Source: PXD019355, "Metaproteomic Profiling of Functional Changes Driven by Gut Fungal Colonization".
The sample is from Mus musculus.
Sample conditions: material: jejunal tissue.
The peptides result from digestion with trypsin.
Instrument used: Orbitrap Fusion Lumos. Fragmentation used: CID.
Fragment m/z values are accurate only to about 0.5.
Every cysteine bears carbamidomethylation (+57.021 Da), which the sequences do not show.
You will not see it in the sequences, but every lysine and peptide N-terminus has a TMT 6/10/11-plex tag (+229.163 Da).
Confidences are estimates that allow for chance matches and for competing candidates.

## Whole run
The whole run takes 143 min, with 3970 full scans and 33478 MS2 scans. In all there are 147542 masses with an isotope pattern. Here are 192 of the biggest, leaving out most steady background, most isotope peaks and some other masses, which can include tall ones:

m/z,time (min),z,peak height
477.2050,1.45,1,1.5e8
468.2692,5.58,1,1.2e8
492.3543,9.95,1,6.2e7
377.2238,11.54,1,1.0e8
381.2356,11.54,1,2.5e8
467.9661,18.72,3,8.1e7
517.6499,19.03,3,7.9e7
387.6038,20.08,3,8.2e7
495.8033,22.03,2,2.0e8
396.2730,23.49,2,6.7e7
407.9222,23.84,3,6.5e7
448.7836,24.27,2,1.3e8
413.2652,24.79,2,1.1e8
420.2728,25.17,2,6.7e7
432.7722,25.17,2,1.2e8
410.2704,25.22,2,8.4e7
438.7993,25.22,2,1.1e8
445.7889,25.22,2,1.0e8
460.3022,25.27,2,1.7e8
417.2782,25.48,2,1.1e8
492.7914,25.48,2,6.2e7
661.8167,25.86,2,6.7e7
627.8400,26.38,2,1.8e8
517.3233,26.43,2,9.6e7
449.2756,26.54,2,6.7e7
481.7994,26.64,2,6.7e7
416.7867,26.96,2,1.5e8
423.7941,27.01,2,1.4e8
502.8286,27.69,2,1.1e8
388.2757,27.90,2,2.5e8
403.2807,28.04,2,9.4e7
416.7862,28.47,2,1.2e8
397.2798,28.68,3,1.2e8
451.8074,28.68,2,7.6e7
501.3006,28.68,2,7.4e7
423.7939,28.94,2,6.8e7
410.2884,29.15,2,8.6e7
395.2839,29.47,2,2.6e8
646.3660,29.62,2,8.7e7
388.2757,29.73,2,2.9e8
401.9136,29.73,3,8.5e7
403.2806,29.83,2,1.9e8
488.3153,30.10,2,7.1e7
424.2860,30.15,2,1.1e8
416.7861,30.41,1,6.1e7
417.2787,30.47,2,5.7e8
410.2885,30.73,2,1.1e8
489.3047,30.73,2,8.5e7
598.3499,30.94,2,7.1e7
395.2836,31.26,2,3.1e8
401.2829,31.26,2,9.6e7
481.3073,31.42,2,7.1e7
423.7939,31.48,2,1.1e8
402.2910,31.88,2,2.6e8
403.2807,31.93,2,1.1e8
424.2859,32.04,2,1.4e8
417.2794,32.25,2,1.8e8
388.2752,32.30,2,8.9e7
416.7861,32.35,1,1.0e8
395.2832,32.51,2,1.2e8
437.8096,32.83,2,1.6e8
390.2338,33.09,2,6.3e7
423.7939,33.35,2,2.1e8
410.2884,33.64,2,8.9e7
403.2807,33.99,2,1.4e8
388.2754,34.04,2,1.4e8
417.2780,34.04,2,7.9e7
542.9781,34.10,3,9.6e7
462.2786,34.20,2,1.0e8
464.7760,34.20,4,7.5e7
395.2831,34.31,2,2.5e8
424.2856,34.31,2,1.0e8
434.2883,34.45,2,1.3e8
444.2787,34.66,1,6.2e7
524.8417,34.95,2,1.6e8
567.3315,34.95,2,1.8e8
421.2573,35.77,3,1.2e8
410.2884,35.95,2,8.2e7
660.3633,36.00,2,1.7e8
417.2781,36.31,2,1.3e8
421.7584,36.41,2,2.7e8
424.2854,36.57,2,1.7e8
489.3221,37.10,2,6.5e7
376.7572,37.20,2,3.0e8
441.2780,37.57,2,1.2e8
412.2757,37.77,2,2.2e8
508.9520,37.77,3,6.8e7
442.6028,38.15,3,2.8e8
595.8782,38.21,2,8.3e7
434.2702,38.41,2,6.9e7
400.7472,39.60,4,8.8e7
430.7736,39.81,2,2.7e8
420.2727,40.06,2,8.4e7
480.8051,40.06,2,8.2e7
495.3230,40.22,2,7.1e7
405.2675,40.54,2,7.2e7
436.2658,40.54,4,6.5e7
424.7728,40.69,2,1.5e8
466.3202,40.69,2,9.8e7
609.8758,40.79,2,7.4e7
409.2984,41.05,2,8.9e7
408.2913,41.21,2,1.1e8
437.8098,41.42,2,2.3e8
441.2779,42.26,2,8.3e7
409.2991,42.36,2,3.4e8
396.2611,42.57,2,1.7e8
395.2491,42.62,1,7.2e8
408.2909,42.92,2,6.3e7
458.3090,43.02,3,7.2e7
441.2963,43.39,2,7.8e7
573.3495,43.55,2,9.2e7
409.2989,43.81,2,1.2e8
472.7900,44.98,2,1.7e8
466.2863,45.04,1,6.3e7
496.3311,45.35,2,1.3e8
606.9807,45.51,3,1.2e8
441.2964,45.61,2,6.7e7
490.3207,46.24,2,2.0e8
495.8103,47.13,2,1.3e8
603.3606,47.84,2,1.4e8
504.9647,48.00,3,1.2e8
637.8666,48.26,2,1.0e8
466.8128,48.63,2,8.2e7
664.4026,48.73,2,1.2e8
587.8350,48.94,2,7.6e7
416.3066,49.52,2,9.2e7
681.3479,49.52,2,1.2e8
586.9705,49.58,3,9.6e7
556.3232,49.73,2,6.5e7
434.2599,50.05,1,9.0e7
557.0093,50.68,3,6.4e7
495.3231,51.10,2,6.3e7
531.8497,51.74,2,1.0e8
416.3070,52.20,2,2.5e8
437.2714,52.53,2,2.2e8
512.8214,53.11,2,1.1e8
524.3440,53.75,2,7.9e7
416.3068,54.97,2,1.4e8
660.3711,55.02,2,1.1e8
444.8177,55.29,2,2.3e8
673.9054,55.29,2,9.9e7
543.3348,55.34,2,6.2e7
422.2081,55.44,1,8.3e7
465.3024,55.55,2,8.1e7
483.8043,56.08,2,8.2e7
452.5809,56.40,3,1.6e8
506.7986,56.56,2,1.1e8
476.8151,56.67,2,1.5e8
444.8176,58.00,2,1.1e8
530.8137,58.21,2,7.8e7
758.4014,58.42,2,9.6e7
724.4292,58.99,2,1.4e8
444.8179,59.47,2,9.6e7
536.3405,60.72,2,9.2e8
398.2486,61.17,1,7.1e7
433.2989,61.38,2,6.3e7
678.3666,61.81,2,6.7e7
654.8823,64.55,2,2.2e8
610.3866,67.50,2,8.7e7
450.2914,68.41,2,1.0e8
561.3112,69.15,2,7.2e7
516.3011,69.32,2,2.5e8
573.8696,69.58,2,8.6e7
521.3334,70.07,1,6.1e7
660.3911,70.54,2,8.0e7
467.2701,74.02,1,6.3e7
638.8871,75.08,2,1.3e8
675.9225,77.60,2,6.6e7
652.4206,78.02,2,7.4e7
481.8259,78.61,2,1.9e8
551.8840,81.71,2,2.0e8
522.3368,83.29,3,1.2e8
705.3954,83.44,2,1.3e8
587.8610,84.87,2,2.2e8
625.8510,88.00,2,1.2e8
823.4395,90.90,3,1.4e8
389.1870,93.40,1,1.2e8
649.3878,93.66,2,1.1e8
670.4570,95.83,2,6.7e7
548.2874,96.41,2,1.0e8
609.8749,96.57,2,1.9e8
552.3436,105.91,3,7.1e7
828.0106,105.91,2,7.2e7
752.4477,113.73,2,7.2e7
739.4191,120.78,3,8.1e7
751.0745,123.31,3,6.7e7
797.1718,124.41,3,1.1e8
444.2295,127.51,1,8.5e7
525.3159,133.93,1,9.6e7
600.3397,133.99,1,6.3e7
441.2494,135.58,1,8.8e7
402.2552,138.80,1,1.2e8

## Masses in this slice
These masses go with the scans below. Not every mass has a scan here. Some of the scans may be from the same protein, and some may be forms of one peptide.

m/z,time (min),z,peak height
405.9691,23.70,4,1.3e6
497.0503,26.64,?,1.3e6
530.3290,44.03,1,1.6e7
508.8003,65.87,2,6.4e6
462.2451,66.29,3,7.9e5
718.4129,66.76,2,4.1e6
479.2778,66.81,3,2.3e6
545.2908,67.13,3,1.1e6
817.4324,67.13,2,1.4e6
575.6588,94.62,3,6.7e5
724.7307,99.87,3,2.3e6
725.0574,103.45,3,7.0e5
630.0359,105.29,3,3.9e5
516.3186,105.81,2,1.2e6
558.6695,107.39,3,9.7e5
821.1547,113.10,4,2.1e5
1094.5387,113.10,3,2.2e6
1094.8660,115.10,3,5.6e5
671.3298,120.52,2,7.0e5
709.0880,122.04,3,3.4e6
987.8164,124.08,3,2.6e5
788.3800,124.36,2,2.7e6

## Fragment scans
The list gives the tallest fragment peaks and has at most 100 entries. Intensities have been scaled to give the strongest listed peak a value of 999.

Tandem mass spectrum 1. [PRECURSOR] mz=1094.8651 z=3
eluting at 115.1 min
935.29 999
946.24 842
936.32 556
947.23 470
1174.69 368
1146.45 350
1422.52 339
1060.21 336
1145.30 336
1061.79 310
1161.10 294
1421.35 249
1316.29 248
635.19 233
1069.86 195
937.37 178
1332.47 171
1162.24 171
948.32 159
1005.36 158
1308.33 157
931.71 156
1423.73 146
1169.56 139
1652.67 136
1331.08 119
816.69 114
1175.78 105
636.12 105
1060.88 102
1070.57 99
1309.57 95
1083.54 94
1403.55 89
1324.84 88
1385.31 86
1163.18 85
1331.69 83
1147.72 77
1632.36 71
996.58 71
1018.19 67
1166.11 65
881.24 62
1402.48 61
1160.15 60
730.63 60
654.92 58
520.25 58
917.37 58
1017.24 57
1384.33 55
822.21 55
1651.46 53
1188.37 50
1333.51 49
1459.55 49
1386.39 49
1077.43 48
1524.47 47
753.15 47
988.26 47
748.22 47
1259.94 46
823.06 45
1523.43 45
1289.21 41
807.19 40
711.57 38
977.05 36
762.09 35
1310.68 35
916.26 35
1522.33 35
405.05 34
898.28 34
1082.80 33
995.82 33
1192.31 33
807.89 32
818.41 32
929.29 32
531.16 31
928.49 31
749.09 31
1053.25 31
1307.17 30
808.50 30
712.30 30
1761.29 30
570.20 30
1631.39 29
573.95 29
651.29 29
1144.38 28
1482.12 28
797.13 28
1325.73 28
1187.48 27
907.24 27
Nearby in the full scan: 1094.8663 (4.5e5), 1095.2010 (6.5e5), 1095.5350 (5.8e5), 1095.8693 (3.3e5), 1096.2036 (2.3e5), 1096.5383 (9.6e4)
Proposed peptide: EEYGNIPIYITEN[+0.9840]GQGLTNPTLDDTER (favoured, 80%); alternatively EEYGNIPIYITENGQGLTN[+0.9840]PTLDDTER (outside chance, 5%); alternatively none of these (outside chance, 15%)
Same sequence; the site is what is uncertain.
From: Lactase/phlorizin hydrolase (Lct, F8VPT3)
Fragment assignments (top candidate): 405.05 is y3 +TER; 635.19 is y5 +DD; 748.22 is y6 +L; 946.24 is y8 +PT; 1060.21 is y9 +N; 1161.10 is y10 +T; 1459.55 is y13 +QGL; 1631.39 is y15 +N[+0.9840]G; 816.69 is y15++; 931.71 is y17++ +TE; 1069.86 is y19++ +YI; 1174.69 is y21++ +PI; 1316.29 is y24++ +GNI; 822.21 is b5; 935.29 is b6 +I; 1145.30 is b8 +PI; 1308.33 is b9 +Y; 1421.35 is b10 +I; 1651.46 is b12 +TE; 1005.36 is b16++; 1061.79 is b17++ +L; 1169.56 is b19++ +TN; 1324.84 is b22++ +PTL; 1403.55 is b10-H2O; 636.12 is y5 13C; 936.32 is b6 13C; 947.23 is y8 13C; 1162.24 is y10 13C

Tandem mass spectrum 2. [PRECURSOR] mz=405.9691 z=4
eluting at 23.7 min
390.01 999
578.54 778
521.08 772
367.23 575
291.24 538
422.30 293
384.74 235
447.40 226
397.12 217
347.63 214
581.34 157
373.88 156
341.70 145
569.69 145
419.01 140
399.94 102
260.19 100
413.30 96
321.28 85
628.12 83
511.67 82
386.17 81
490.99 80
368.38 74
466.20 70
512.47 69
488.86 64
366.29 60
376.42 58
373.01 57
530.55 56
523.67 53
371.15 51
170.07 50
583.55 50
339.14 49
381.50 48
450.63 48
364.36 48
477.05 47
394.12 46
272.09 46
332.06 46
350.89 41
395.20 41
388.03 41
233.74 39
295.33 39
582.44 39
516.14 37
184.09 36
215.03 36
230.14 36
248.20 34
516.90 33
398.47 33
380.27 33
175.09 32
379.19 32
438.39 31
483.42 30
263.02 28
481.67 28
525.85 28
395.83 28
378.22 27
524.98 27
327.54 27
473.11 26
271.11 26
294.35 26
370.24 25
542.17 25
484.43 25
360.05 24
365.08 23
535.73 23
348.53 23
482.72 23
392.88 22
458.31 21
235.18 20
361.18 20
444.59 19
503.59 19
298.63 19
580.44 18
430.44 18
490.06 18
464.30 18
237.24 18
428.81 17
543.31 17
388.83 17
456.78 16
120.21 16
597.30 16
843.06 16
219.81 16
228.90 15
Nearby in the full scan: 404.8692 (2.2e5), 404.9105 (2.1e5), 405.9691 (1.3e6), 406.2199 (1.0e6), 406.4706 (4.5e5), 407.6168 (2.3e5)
Proposed peptide: HVDFDHVNRPR (secure, 99%)
From: Lactase/phlorizin hydrolase (Lct, F8VPT3)
Fragment assignments: 175.09 is y1 +R; 272.09 is y2 +P; 321.28 is y5++ +VNR; 390.01 is y6++ +H; 260.19 is y6+++; 447.40 is y7++ +D; 521.08 is y8++ +F; 347.63 is y8+++; 578.54 is y9++ +D; 386.17 is y9+++; 628.12 is y10++ +V; 419.01 is y10+++; 367.23 is b1 +H; 466.20 is b2 +V; 581.34 is b3 +D; 291.24 is b3++; 422.30 is b5++ +FD; 368.38 is b1 13C; 582.44 is b3 13C

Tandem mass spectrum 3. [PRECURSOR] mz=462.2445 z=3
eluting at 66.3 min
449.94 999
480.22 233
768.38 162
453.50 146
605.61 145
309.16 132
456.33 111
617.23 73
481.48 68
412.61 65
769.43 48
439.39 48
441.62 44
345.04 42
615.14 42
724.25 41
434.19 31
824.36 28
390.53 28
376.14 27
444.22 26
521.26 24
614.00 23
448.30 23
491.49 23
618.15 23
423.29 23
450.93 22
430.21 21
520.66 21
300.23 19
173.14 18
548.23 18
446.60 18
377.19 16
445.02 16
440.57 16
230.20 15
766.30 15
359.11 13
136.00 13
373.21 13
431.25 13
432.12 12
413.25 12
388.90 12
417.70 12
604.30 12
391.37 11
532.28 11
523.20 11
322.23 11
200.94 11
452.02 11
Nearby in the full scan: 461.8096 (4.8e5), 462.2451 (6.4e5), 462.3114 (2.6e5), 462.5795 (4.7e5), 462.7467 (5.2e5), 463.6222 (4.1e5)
Proposed peptide: DLFYHGTFR (secure, 99%)
From: Lactase/phlorizin hydrolase (Lct, F8VPT3)
Fragment assignments: 423.29 is y3 +TFR; 480.22 is y4 +G; 617.23 is y5 +H; 309.16 is y5++; 520.66 is y8++ +LFY; 345.04 is b1 +D; 768.38 is b4 +LFY; 453.50 is b5++ +H; 444.22 is b5-H2O++; 430.21 is a2; 605.61 is b8++ or b3; 456.33 is prec-H2O+++; 618.15 is y5 13C; 769.43 is b4 13C

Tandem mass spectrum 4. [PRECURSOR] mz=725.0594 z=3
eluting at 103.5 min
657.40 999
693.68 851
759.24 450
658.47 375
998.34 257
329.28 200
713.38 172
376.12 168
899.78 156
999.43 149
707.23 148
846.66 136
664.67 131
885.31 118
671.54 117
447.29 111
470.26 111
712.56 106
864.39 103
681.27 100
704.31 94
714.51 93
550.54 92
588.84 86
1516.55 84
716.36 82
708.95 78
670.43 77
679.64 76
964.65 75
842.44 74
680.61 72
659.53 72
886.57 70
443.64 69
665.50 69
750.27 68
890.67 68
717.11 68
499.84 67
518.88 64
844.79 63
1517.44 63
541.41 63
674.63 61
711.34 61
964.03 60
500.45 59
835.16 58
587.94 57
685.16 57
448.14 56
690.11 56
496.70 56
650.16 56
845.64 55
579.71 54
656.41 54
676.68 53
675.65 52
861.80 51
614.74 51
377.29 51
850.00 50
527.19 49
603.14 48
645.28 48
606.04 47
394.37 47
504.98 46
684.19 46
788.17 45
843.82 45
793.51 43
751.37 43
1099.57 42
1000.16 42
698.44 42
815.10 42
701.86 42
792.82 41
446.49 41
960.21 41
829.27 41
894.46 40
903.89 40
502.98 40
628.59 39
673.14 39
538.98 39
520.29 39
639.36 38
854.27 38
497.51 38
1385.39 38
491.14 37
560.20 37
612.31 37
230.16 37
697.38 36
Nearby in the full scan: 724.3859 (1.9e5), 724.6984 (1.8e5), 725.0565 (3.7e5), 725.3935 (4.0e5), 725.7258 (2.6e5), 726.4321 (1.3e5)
Proposed peptide: YYTEVITNN[+0.9840]GMPLAK (probable, 85%); alternatively YYTEVITN[+0.9840]NGMPLAK (outside chance, 10%)
Same sequence; the site is what is uncertain.
From: Lactase/phlorizin hydrolase (Lct, F8VPT3)
Fragment assignments (top candidate): 376.12 is y1 +K; 447.29 is y2 +A; 560.20 is y3 +L; 657.40 is y4 +P; 885.31 is b5; 998.34 is b6 +I; 1099.57 is b7 +T; 550.54 is b7++; 664.67 is b9++ +NN[+0.9840]; 1385.39 is b10 +G; 693.68 is b10++; 864.39 is b13++ +MPL; 899.78 is b14++ +A; 329.28 is y4++ or b3++; 759.24 is y12++ or b11++; 1516.55 is b11 or y12; 377.29 is y1 13C; 658.47 is y4 13C; 999.43 is b6 13C

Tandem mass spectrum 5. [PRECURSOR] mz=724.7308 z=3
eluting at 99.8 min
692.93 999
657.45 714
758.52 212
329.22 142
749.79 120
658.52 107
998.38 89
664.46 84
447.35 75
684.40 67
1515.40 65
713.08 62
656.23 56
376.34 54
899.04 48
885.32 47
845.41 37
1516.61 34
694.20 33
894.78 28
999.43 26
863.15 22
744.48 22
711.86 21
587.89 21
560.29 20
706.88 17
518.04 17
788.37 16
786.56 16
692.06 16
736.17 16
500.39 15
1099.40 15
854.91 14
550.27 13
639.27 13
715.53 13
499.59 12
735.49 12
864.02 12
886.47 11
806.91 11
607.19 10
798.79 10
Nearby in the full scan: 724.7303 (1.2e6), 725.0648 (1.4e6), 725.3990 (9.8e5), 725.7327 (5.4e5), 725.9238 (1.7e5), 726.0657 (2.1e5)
Compared with scan 4, this peptide measures about 0.99 Da lighter. The peaks in common include that scan's b5, b6, b7, b9++, y1, y2, y3 and y4.
Proposed peptide: YYTEVITNNGMPLAK (secure, 99%)
From: Lactase/phlorizin hydrolase (Lct, F8VPT3)
Fragment assignments: 376.34 is y1 +K; 447.35 is y2 +A; 560.29 is y3 +L; 657.45 is y4 +P; 845.41 is y6 +GM; 587.89 is y9++ +TNN; 694.20 is y11++ +VI; 885.32 is b5; 998.38 is b6 +I; 1099.40 is b7 +T; 664.46 is b9++ +NN; 692.93 is b10++ +G; 899.04 is b14++; 329.22 is y4++ or b3++; 758.52 is y12++ or b11++; 658.52 is y4 13C; 886.47 is b5 13C; 999.43 is b6 13C

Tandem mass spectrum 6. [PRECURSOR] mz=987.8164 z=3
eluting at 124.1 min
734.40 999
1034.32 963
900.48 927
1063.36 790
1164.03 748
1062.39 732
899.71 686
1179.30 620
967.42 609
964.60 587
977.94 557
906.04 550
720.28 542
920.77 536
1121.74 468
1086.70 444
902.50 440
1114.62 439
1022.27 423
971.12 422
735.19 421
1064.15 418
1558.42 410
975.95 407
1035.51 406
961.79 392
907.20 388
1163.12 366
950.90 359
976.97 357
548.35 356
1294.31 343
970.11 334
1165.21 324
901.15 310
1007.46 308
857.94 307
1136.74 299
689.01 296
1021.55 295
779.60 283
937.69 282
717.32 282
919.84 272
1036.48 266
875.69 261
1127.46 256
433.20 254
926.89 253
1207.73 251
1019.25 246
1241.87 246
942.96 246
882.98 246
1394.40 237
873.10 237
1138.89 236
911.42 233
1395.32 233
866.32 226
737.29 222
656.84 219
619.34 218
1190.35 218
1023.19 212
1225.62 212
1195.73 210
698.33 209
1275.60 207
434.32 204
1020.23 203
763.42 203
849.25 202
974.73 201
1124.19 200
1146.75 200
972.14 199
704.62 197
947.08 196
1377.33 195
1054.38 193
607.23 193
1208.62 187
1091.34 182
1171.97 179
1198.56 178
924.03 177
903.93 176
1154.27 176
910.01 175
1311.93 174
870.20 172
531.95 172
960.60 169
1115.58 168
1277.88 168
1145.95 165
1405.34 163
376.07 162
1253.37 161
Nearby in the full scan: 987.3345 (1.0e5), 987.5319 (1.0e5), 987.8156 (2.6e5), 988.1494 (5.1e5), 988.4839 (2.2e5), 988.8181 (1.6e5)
Proposed peptide: DDFLWGVSSSAYQIEGGWDADGK (secure, 99%)
From: Lactase/phlorizin hydrolase (Lct, F8VPT3)
Fragment assignments: 376.07 is y1 +K; 433.20 is y2 +G; 548.35 is y3 +D; 619.34 is y4 +A; 734.40 is y5 +D; 1034.32 is y8 +GGW; 950.90 is y16++; 1121.74 is y19++ +WGV; 607.23 is b3 +DDF; 720.28 is b4 +L; 1062.39 is b7 +WGV; 779.60 is b12++; 899.71 is b14++ +QI; 964.60 is b15++ +E; 1021.55 is b17++ +GG; 1114.62 is b18++ +W; 1171.97 is b19++ +D; 1207.73 is b20++ +A; 717.32 is y5-NH3; 689.01 is b11-H2O++; 1198.56 is b20-H2O++; 1035.51 is y8 13C

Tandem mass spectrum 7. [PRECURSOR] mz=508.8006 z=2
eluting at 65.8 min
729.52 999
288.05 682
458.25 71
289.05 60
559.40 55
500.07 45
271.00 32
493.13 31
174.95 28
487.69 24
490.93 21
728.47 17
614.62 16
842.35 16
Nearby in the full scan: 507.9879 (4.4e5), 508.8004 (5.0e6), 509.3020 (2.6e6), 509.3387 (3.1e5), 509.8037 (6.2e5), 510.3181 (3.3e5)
Proposed peptide: LDGVDLR (probable, 95%)
From: Lactase/phlorizin hydrolase (Lct, F8VPT3)
Fragment assignments: 174.95 is y1 +R; 288.05 is y2 +L; 559.40 is y5 +GVD; 458.25 is b2 +LD; 729.52 is b5 +GVD; 842.35 is b6 +L

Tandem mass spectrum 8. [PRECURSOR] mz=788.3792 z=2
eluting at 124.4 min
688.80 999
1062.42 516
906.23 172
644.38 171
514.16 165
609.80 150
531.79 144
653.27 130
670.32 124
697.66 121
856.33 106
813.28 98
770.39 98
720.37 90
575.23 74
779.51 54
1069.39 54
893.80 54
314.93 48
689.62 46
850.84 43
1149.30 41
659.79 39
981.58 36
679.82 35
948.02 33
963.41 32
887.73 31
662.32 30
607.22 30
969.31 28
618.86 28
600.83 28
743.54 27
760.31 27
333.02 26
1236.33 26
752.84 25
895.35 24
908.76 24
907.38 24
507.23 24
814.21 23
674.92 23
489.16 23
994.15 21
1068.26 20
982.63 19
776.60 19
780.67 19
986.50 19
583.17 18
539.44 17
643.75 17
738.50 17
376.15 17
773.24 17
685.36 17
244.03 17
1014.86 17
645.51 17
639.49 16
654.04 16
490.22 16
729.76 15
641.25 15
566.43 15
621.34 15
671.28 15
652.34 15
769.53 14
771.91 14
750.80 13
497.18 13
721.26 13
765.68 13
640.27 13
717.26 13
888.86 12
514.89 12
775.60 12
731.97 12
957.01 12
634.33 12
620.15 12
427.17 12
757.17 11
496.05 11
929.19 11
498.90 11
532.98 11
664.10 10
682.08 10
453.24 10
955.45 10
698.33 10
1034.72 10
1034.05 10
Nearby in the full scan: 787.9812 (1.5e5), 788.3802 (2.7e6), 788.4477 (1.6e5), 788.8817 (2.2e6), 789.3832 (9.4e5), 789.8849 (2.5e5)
Compared with scan 6, this peptide measures about 1385.68 Da lighter. Shared peaks include that scan's b3, b4 and b7.
Proposed peptide: DDFLWGVSSSAY (secure, 99%)
From: Lactase/phlorizin hydrolase (Lct, F8VPT3)
Fragment assignments: 514.16 is y5; 670.32 is y7 +GV; 856.33 is y8 +W; 969.31 is y9 +L; 607.22 is b3 +DDF; 720.37 is b4 +L; 906.23 is b5 +W; 963.41 is b6 +G; 1062.42 is b7 +V; 779.51 is prec-H2O++; 671.28 is y7 13C; 721.26 is b4 13C; 907.38 is b5 13C

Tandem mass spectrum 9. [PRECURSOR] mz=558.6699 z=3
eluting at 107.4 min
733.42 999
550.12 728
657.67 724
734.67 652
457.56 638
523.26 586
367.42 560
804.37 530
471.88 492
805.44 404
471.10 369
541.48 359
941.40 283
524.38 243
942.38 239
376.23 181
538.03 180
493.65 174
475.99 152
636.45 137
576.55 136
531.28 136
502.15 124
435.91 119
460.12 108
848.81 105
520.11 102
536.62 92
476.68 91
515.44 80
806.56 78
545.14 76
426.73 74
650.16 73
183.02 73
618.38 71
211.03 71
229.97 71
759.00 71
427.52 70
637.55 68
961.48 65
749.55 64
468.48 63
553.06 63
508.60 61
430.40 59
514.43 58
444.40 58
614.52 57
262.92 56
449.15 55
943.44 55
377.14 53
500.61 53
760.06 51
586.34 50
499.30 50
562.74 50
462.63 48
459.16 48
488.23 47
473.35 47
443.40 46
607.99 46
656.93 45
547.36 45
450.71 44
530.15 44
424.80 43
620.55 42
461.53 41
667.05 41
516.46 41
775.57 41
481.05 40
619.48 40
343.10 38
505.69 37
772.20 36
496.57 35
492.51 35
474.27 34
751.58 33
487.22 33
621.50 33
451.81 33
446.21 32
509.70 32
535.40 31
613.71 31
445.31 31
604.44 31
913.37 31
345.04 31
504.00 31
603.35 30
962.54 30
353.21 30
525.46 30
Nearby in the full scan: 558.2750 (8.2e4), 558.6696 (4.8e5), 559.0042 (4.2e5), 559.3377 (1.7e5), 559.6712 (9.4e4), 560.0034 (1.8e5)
Proposed peptide: LGWFAHPIFK (secure, 99%)
From: Lactase/phlorizin hydrolase (Lct, F8VPT3)
Fragment assignments: 376.23 is y1 +K; 523.26 is y2 +F; 636.45 is y3 +I; 733.42 is y4 +P; 435.91 is y5++ +H; 343.10 is b1 +L; 586.34 is b3 +GW; 804.37 is b5 +FA; 520.11 is b7++ +HP; 576.55 is b8++ +I; 618.38 is y3-H2O; 367.42 is y4++ or b4++; 471.10 is b6++ or y6++; 941.40 is b6 or y6; 377.14 is y1 13C; 524.38 is y2 13C; 637.55 is y3 13C

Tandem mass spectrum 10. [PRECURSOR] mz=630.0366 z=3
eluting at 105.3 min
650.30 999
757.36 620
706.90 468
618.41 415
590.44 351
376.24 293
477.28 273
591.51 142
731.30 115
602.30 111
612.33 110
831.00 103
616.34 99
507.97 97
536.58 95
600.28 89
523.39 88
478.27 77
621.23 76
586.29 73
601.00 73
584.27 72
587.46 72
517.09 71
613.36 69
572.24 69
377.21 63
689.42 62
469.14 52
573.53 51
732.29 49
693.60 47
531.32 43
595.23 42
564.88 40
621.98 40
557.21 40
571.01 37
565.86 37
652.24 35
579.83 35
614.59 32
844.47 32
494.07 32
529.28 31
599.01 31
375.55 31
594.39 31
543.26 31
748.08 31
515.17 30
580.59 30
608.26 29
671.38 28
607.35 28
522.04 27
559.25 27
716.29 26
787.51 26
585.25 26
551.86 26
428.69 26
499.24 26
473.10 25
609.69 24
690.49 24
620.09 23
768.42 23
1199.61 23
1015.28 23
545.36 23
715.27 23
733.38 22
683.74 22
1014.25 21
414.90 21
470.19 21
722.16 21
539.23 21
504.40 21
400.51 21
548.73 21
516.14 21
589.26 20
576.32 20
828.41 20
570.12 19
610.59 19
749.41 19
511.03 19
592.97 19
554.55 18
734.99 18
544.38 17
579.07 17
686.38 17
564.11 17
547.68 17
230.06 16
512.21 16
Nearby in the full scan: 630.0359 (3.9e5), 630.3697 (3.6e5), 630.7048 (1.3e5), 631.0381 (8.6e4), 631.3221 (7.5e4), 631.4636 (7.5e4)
Proposed peptide: STVVDPWGQVLTK (secure, 99%)
From: Omega-amidase NIT2 (Nit2, Q9JHW2)
Fragment assignments: 376.24 is y1 +K; 477.28 is y2 +T; 590.44 is y3 +L; 689.42 is y4 +V; 616.34 is b4; 731.30 is b5 +D; 828.41 is b6 +P; 507.97 is b7++ +W; 536.58 is b8++ +G; 1199.61 is b9 +Q; 600.28 is b9++; 650.30 is b10++ +V; 757.36 is b12++ +LT; 377.21 is y1 13C; 478.27 is y2 13C; 591.51 is y3 13C; 690.49 is y4 13C; 732.29 is b5 13C

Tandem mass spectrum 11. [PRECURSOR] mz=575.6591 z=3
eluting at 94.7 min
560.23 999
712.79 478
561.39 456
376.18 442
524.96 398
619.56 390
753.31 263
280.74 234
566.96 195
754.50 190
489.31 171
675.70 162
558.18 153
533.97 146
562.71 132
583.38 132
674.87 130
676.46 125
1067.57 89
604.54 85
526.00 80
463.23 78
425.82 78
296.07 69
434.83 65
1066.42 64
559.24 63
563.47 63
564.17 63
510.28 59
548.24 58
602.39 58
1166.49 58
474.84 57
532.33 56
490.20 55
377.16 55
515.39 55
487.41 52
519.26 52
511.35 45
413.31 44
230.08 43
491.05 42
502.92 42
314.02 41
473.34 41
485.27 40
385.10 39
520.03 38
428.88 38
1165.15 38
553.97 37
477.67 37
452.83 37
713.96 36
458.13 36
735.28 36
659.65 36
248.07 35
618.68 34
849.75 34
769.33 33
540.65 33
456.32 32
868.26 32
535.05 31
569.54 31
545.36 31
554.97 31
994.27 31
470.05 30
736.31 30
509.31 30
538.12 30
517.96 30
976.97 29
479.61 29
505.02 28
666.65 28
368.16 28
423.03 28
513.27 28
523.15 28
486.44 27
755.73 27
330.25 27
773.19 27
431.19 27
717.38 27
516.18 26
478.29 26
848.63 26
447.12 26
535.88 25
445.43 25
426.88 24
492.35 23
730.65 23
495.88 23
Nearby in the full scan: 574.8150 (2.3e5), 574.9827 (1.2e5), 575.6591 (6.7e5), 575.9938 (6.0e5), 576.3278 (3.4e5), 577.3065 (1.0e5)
Proposed peptide: AAFSFPSEVPSK (secure, 98%)
From: Lactase/phlorizin hydrolase (Lct, F8VPT3)
Fragment assignments: 376.18 is y1 +K; 463.23 is y2 +S; 560.23 is y3 +P; 280.74 is y3++; 712.79 is y11++; 519.26 is b3 +AAF; 753.31 is b5 +SF; 1066.42 is b8 +PSE; 533.97 is b8++; 583.38 is b9++ +V; 675.70 is b11++ +PS; 524.96 is b8-H2O++; 377.16 is y1 13C; 561.39 is y3 13C

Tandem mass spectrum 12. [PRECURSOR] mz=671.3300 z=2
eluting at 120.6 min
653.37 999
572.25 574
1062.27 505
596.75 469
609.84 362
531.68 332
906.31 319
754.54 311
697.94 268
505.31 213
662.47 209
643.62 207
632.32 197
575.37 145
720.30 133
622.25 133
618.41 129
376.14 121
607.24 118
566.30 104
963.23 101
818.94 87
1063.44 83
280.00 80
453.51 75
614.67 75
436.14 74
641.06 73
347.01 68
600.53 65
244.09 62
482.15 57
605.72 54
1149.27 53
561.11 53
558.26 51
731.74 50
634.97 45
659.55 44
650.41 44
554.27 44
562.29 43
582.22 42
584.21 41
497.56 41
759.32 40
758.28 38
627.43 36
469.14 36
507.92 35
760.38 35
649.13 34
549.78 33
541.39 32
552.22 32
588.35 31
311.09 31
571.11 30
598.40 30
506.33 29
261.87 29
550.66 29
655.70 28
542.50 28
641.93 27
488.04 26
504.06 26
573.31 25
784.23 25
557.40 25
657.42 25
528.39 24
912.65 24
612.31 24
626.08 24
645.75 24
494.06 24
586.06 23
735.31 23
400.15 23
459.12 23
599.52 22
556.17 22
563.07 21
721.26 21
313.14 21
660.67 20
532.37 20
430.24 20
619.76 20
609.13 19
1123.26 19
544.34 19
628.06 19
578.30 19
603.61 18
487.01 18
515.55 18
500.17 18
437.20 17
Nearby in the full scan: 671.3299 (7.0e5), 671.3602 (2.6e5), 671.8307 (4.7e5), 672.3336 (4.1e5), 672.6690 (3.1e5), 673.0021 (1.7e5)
Relative to scan 8, the neutral mass is about 234.10 Da lighter. Recurring here: that scan's b3, b4, b5 and b6. Shifted by that mass: scan 8's y5 to 280.00 (y3 here), y7 to 436.14 (y5 here), y8 to 622.25 (y6 here), y9 to 735.31 (y7 here).
Proposed peptide: DDFLWGVSSS (secure, 99%)
From: Lactase/phlorizin hydrolase (Lct, F8VPT3)
Fragment assignments: 280.00 is y3 +SSS; 436.14 is y5 +GV; 622.25 is y6 +W; 735.31 is y7 +L; 607.24 is b3 +DDF; 720.30 is b4 +L; 906.31 is b5 +W; 963.23 is b6 +G; 662.47 is prec-H2O++; 437.20 is y5 13C; 721.26 is b4 13C

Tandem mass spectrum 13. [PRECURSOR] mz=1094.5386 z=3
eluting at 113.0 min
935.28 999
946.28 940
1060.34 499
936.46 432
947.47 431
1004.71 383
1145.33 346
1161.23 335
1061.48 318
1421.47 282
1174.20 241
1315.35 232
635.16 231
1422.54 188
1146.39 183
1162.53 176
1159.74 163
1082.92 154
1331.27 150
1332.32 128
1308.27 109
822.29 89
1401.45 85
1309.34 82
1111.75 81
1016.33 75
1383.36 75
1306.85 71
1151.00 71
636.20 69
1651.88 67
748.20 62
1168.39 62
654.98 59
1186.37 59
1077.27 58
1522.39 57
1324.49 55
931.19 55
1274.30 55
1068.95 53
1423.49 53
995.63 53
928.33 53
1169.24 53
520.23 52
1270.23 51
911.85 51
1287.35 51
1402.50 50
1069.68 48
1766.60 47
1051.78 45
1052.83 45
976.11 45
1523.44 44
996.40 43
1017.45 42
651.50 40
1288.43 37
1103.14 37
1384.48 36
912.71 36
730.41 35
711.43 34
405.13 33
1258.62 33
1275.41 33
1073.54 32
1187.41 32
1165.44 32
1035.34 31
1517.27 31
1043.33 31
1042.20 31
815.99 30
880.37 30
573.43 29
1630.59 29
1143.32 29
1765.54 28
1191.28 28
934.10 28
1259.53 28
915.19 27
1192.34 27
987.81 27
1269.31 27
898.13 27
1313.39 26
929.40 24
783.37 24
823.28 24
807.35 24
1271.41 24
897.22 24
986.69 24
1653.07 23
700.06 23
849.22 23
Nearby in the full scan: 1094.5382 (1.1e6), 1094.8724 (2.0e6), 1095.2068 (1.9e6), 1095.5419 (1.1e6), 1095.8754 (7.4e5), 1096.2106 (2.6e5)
Proposed peptide: EEYGNIPIYITENGQGLTNPTLDDTER (secure, 99%)
From: Lactase/phlorizin hydrolase (Lct, F8VPT3)
Fragment assignments: 405.13 is y3 +TER; 635.16 is y5 +DD; 748.20 is y6 +L; 849.22 is y7 +T; 946.28 is y8 +P; 1060.34 is y9 +N; 1161.23 is y10 +T; 1274.30 is y11 +L; 1331.27 is y12 +G; 1630.59 is y15 +NGQ; 880.37 is y16++ +E; 1068.95 is y19++ +YIT; 1174.20 is y21++ +PI; 822.29 is b5; 935.28 is b6 +I; 1145.33 is b8 +PI; 1308.27 is b9 +Y; 1421.47 is b10 +I; 1765.54 is b13 +TEN; 1004.71 is b16++ +GQG; 1111.75 is b18++ +LT; 1168.39 is b19++ +N; 1143.32 is y10-H2O; 1313.39 is y12-H2O; 636.20 is y5 13C; 823.28 is b5 13C; 936.46 is b6 13C; 947.47 is y8 13C; 1061.48 is y9 13C; 1146.39 is b8 13C; 1275.41 is y11 13C; 1309.34 is b9 13C; 1332.32 is y12 13C; 1422.54 is b10 13C

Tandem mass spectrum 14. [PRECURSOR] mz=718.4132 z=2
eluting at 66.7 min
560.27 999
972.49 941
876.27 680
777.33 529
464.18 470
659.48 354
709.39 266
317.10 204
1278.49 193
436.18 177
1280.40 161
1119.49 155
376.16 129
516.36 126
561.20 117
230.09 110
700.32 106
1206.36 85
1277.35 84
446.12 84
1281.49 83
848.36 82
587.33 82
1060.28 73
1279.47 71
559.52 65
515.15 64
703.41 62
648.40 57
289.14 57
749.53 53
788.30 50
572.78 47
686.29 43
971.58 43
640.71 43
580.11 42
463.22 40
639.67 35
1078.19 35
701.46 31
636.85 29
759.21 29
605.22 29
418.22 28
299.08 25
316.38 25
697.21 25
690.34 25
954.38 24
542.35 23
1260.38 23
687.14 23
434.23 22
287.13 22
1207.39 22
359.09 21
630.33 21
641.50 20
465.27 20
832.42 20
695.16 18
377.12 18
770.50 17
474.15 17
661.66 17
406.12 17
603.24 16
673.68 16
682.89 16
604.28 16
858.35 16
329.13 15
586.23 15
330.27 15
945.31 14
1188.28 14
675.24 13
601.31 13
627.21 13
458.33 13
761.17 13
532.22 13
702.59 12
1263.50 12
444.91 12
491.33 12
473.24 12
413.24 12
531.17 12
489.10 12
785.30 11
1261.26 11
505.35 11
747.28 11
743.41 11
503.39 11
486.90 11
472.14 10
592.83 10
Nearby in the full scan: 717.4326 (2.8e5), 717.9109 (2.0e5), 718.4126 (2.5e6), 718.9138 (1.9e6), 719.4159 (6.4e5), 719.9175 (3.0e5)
Relative to scan 11, this peptide measures about 289.14 Da lighter. Shared peaks include that scan's y1, y2 and y3. Moved by the same mass: that scan's b5 to 464.18 (b2 here), b8 to 777.33 (b5 here).
Proposed peptide: SFPSEVPSK (secure, 99%)
From: Lactase/phlorizin hydrolase (Lct, F8VPT3)
Fragment assignments: 376.16 is y1 +K; 463.22 is y2 +S; 560.27 is y3 +P; 659.48 is y4 +V; 788.30 is y5 +E; 972.49 is y7 +PS; 1119.49 is y8 +F; 317.10 is b1 +S; 464.18 is b2 +F; 561.20 is b3 +P; 648.40 is b4 +S; 777.33 is b5 +E; 876.27 is b6 +V; 359.09 is y1-NH3; 542.35 is y3-H2O; 954.38 is y7-H2O; 446.12 is b2-H2O; 630.33 is b4-H2O; 759.21 is b5-H2O; 289.14 is a1; 436.18 is a2; 848.36 is a6; 709.39 is prec-H2O++; 377.12 is y1 13C; 465.27 is b2 13C

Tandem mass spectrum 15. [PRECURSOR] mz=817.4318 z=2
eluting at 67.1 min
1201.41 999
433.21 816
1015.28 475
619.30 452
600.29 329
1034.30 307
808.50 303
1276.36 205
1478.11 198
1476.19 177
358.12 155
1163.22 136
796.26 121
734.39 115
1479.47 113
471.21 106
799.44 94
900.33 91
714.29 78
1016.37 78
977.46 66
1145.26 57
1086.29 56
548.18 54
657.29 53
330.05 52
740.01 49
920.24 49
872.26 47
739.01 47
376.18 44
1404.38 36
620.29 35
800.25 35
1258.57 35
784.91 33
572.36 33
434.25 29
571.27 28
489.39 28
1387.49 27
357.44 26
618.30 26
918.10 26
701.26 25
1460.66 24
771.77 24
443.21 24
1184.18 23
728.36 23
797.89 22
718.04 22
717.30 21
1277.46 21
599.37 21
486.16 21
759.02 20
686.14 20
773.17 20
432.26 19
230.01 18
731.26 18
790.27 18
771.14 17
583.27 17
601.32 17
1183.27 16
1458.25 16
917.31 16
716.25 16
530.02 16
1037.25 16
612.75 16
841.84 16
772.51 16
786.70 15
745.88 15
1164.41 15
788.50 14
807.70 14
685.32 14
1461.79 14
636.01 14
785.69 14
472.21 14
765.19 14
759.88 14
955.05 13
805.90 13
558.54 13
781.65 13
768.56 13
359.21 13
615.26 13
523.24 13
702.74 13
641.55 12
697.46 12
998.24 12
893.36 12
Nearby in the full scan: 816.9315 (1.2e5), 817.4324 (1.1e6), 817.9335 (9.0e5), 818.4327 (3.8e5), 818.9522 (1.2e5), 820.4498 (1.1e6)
Against scan 6, the neutral mass is about 1327.58 Da lighter. Recurring here: that scan's y1, y2, y3, y4, y5 and y8.
Proposed peptide: QIEGGWDADGK (secure, 99%)
From: Lactase/phlorizin hydrolase (Lct, F8VPT3)
Fragment assignments: 376.18 is y1 +K; 433.21 is y2 +G; 548.18 is y3 +D; 619.30 is y4 +A; 734.39 is y5 +D; 920.24 is y6 +W; 977.46 is y7 +G; 489.39 is y7++; 1034.30 is y8 +G; 1276.36 is y10 +IE; 358.12 is b1 +Q; 471.21 is b2 +I; 600.29 is b3 +E; 657.29 is b4 +G; 714.29 is b5 +G; 900.33 is b6 +W; 1015.28 is b7 +D; 1201.41 is b9 +AD; 717.30 is y5-NH3; 330.05 is a1; 443.21 is a2; 572.36 is a3; 808.50 is prec-H2O++; 434.25 is y2 13C; 472.21 is b2 13C; 620.29 is y4 13C; 1277.46 is y10 13C

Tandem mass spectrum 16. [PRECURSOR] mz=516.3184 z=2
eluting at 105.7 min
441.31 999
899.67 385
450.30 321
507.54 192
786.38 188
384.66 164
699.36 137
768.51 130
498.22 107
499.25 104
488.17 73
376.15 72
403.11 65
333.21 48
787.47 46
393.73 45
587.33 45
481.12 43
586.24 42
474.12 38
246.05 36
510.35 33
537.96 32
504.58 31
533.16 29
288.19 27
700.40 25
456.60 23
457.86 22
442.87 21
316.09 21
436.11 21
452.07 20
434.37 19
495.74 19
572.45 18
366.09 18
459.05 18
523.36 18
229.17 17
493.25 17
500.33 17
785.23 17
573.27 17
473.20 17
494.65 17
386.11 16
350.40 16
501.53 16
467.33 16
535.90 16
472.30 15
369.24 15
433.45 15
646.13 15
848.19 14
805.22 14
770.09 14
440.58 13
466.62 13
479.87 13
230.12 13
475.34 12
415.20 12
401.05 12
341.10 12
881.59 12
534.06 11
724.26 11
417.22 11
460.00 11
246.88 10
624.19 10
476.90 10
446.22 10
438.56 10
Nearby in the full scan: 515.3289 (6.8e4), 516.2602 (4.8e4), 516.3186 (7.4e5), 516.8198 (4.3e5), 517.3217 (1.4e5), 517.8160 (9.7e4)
Proposed peptide: GVISLSLN (secure, 99%)
From: Lactase/phlorizin hydrolase (Lct, F8VPT3)
Fragment assignments: 246.05 is y2 +LN; 333.21 is y3 +S; 533.16 is y5 +SL; 499.25 is b3 +GVI; 586.24 is b4 +S; 699.36 is b5 +L; 786.38 is b6 +S; 899.67 is b7 +L; 316.09 is y3-NH3; 768.51 is b6-H2O; 507.54 is prec-H2O++; 500.33 is b3 13C; 534.06 is y5 13C; 700.40 is b5 13C; 787.47 is b6 13C

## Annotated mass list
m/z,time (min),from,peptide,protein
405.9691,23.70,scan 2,HVDFDHVNRPR,Lct
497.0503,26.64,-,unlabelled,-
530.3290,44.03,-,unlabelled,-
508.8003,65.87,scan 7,LDGVDLR,Lct
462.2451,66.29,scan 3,DLFYHGTFR,Lct
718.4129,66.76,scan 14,SFPSEVPSK,Lct
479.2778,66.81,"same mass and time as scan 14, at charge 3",SFPSEVPSK,Lct
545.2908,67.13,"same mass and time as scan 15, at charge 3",QIEGGWDADGK,Lct
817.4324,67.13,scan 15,QIEGGWDADGK,Lct
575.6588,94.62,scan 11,AAFSFPSEVPSK,Lct
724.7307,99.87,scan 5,YYTEVITNNGMPLAK,Lct
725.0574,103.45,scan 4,YYTEVITNN[+0.9840]GMPLAK (site uncertain),Lct
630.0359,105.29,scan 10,STVVDPWGQVLTK,Nit2
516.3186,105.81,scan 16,GVISLSLN,Lct
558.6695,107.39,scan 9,LGWFAHPIFK,Lct
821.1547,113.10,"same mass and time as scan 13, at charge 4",EEYGNIPIYITENGQGLTNPTLDDTER,Lct
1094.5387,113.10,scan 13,EEYGNIPIYITENGQGLTNPTLDDTER,Lct
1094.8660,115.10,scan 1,EEYGNIPIYITEN[+0.9840]GQGLTNPTLDDTER (site uncertain),Lct
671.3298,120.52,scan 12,DDFLWGVSSS,Lct
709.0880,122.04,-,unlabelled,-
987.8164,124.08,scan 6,DDFLWGVSSSAYQIEGGWDADGK,Lct
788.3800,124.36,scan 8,DDFLWGVSSSAY,Lct

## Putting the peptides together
- Scans 1, 2, 3, 4, 5, 6, 7, 8, 9, 11, 12, 13, 14, 15 and 16: 13 peptides of Lactase/phlorizin hydrolase (Lct, F8VPT3). These scans cover residues 871-882, 899-930, 1121-1128, 1154-1163, 1266-1292, 1309-1315, 1340-1350 and 1358-1372 of its 1931 residues.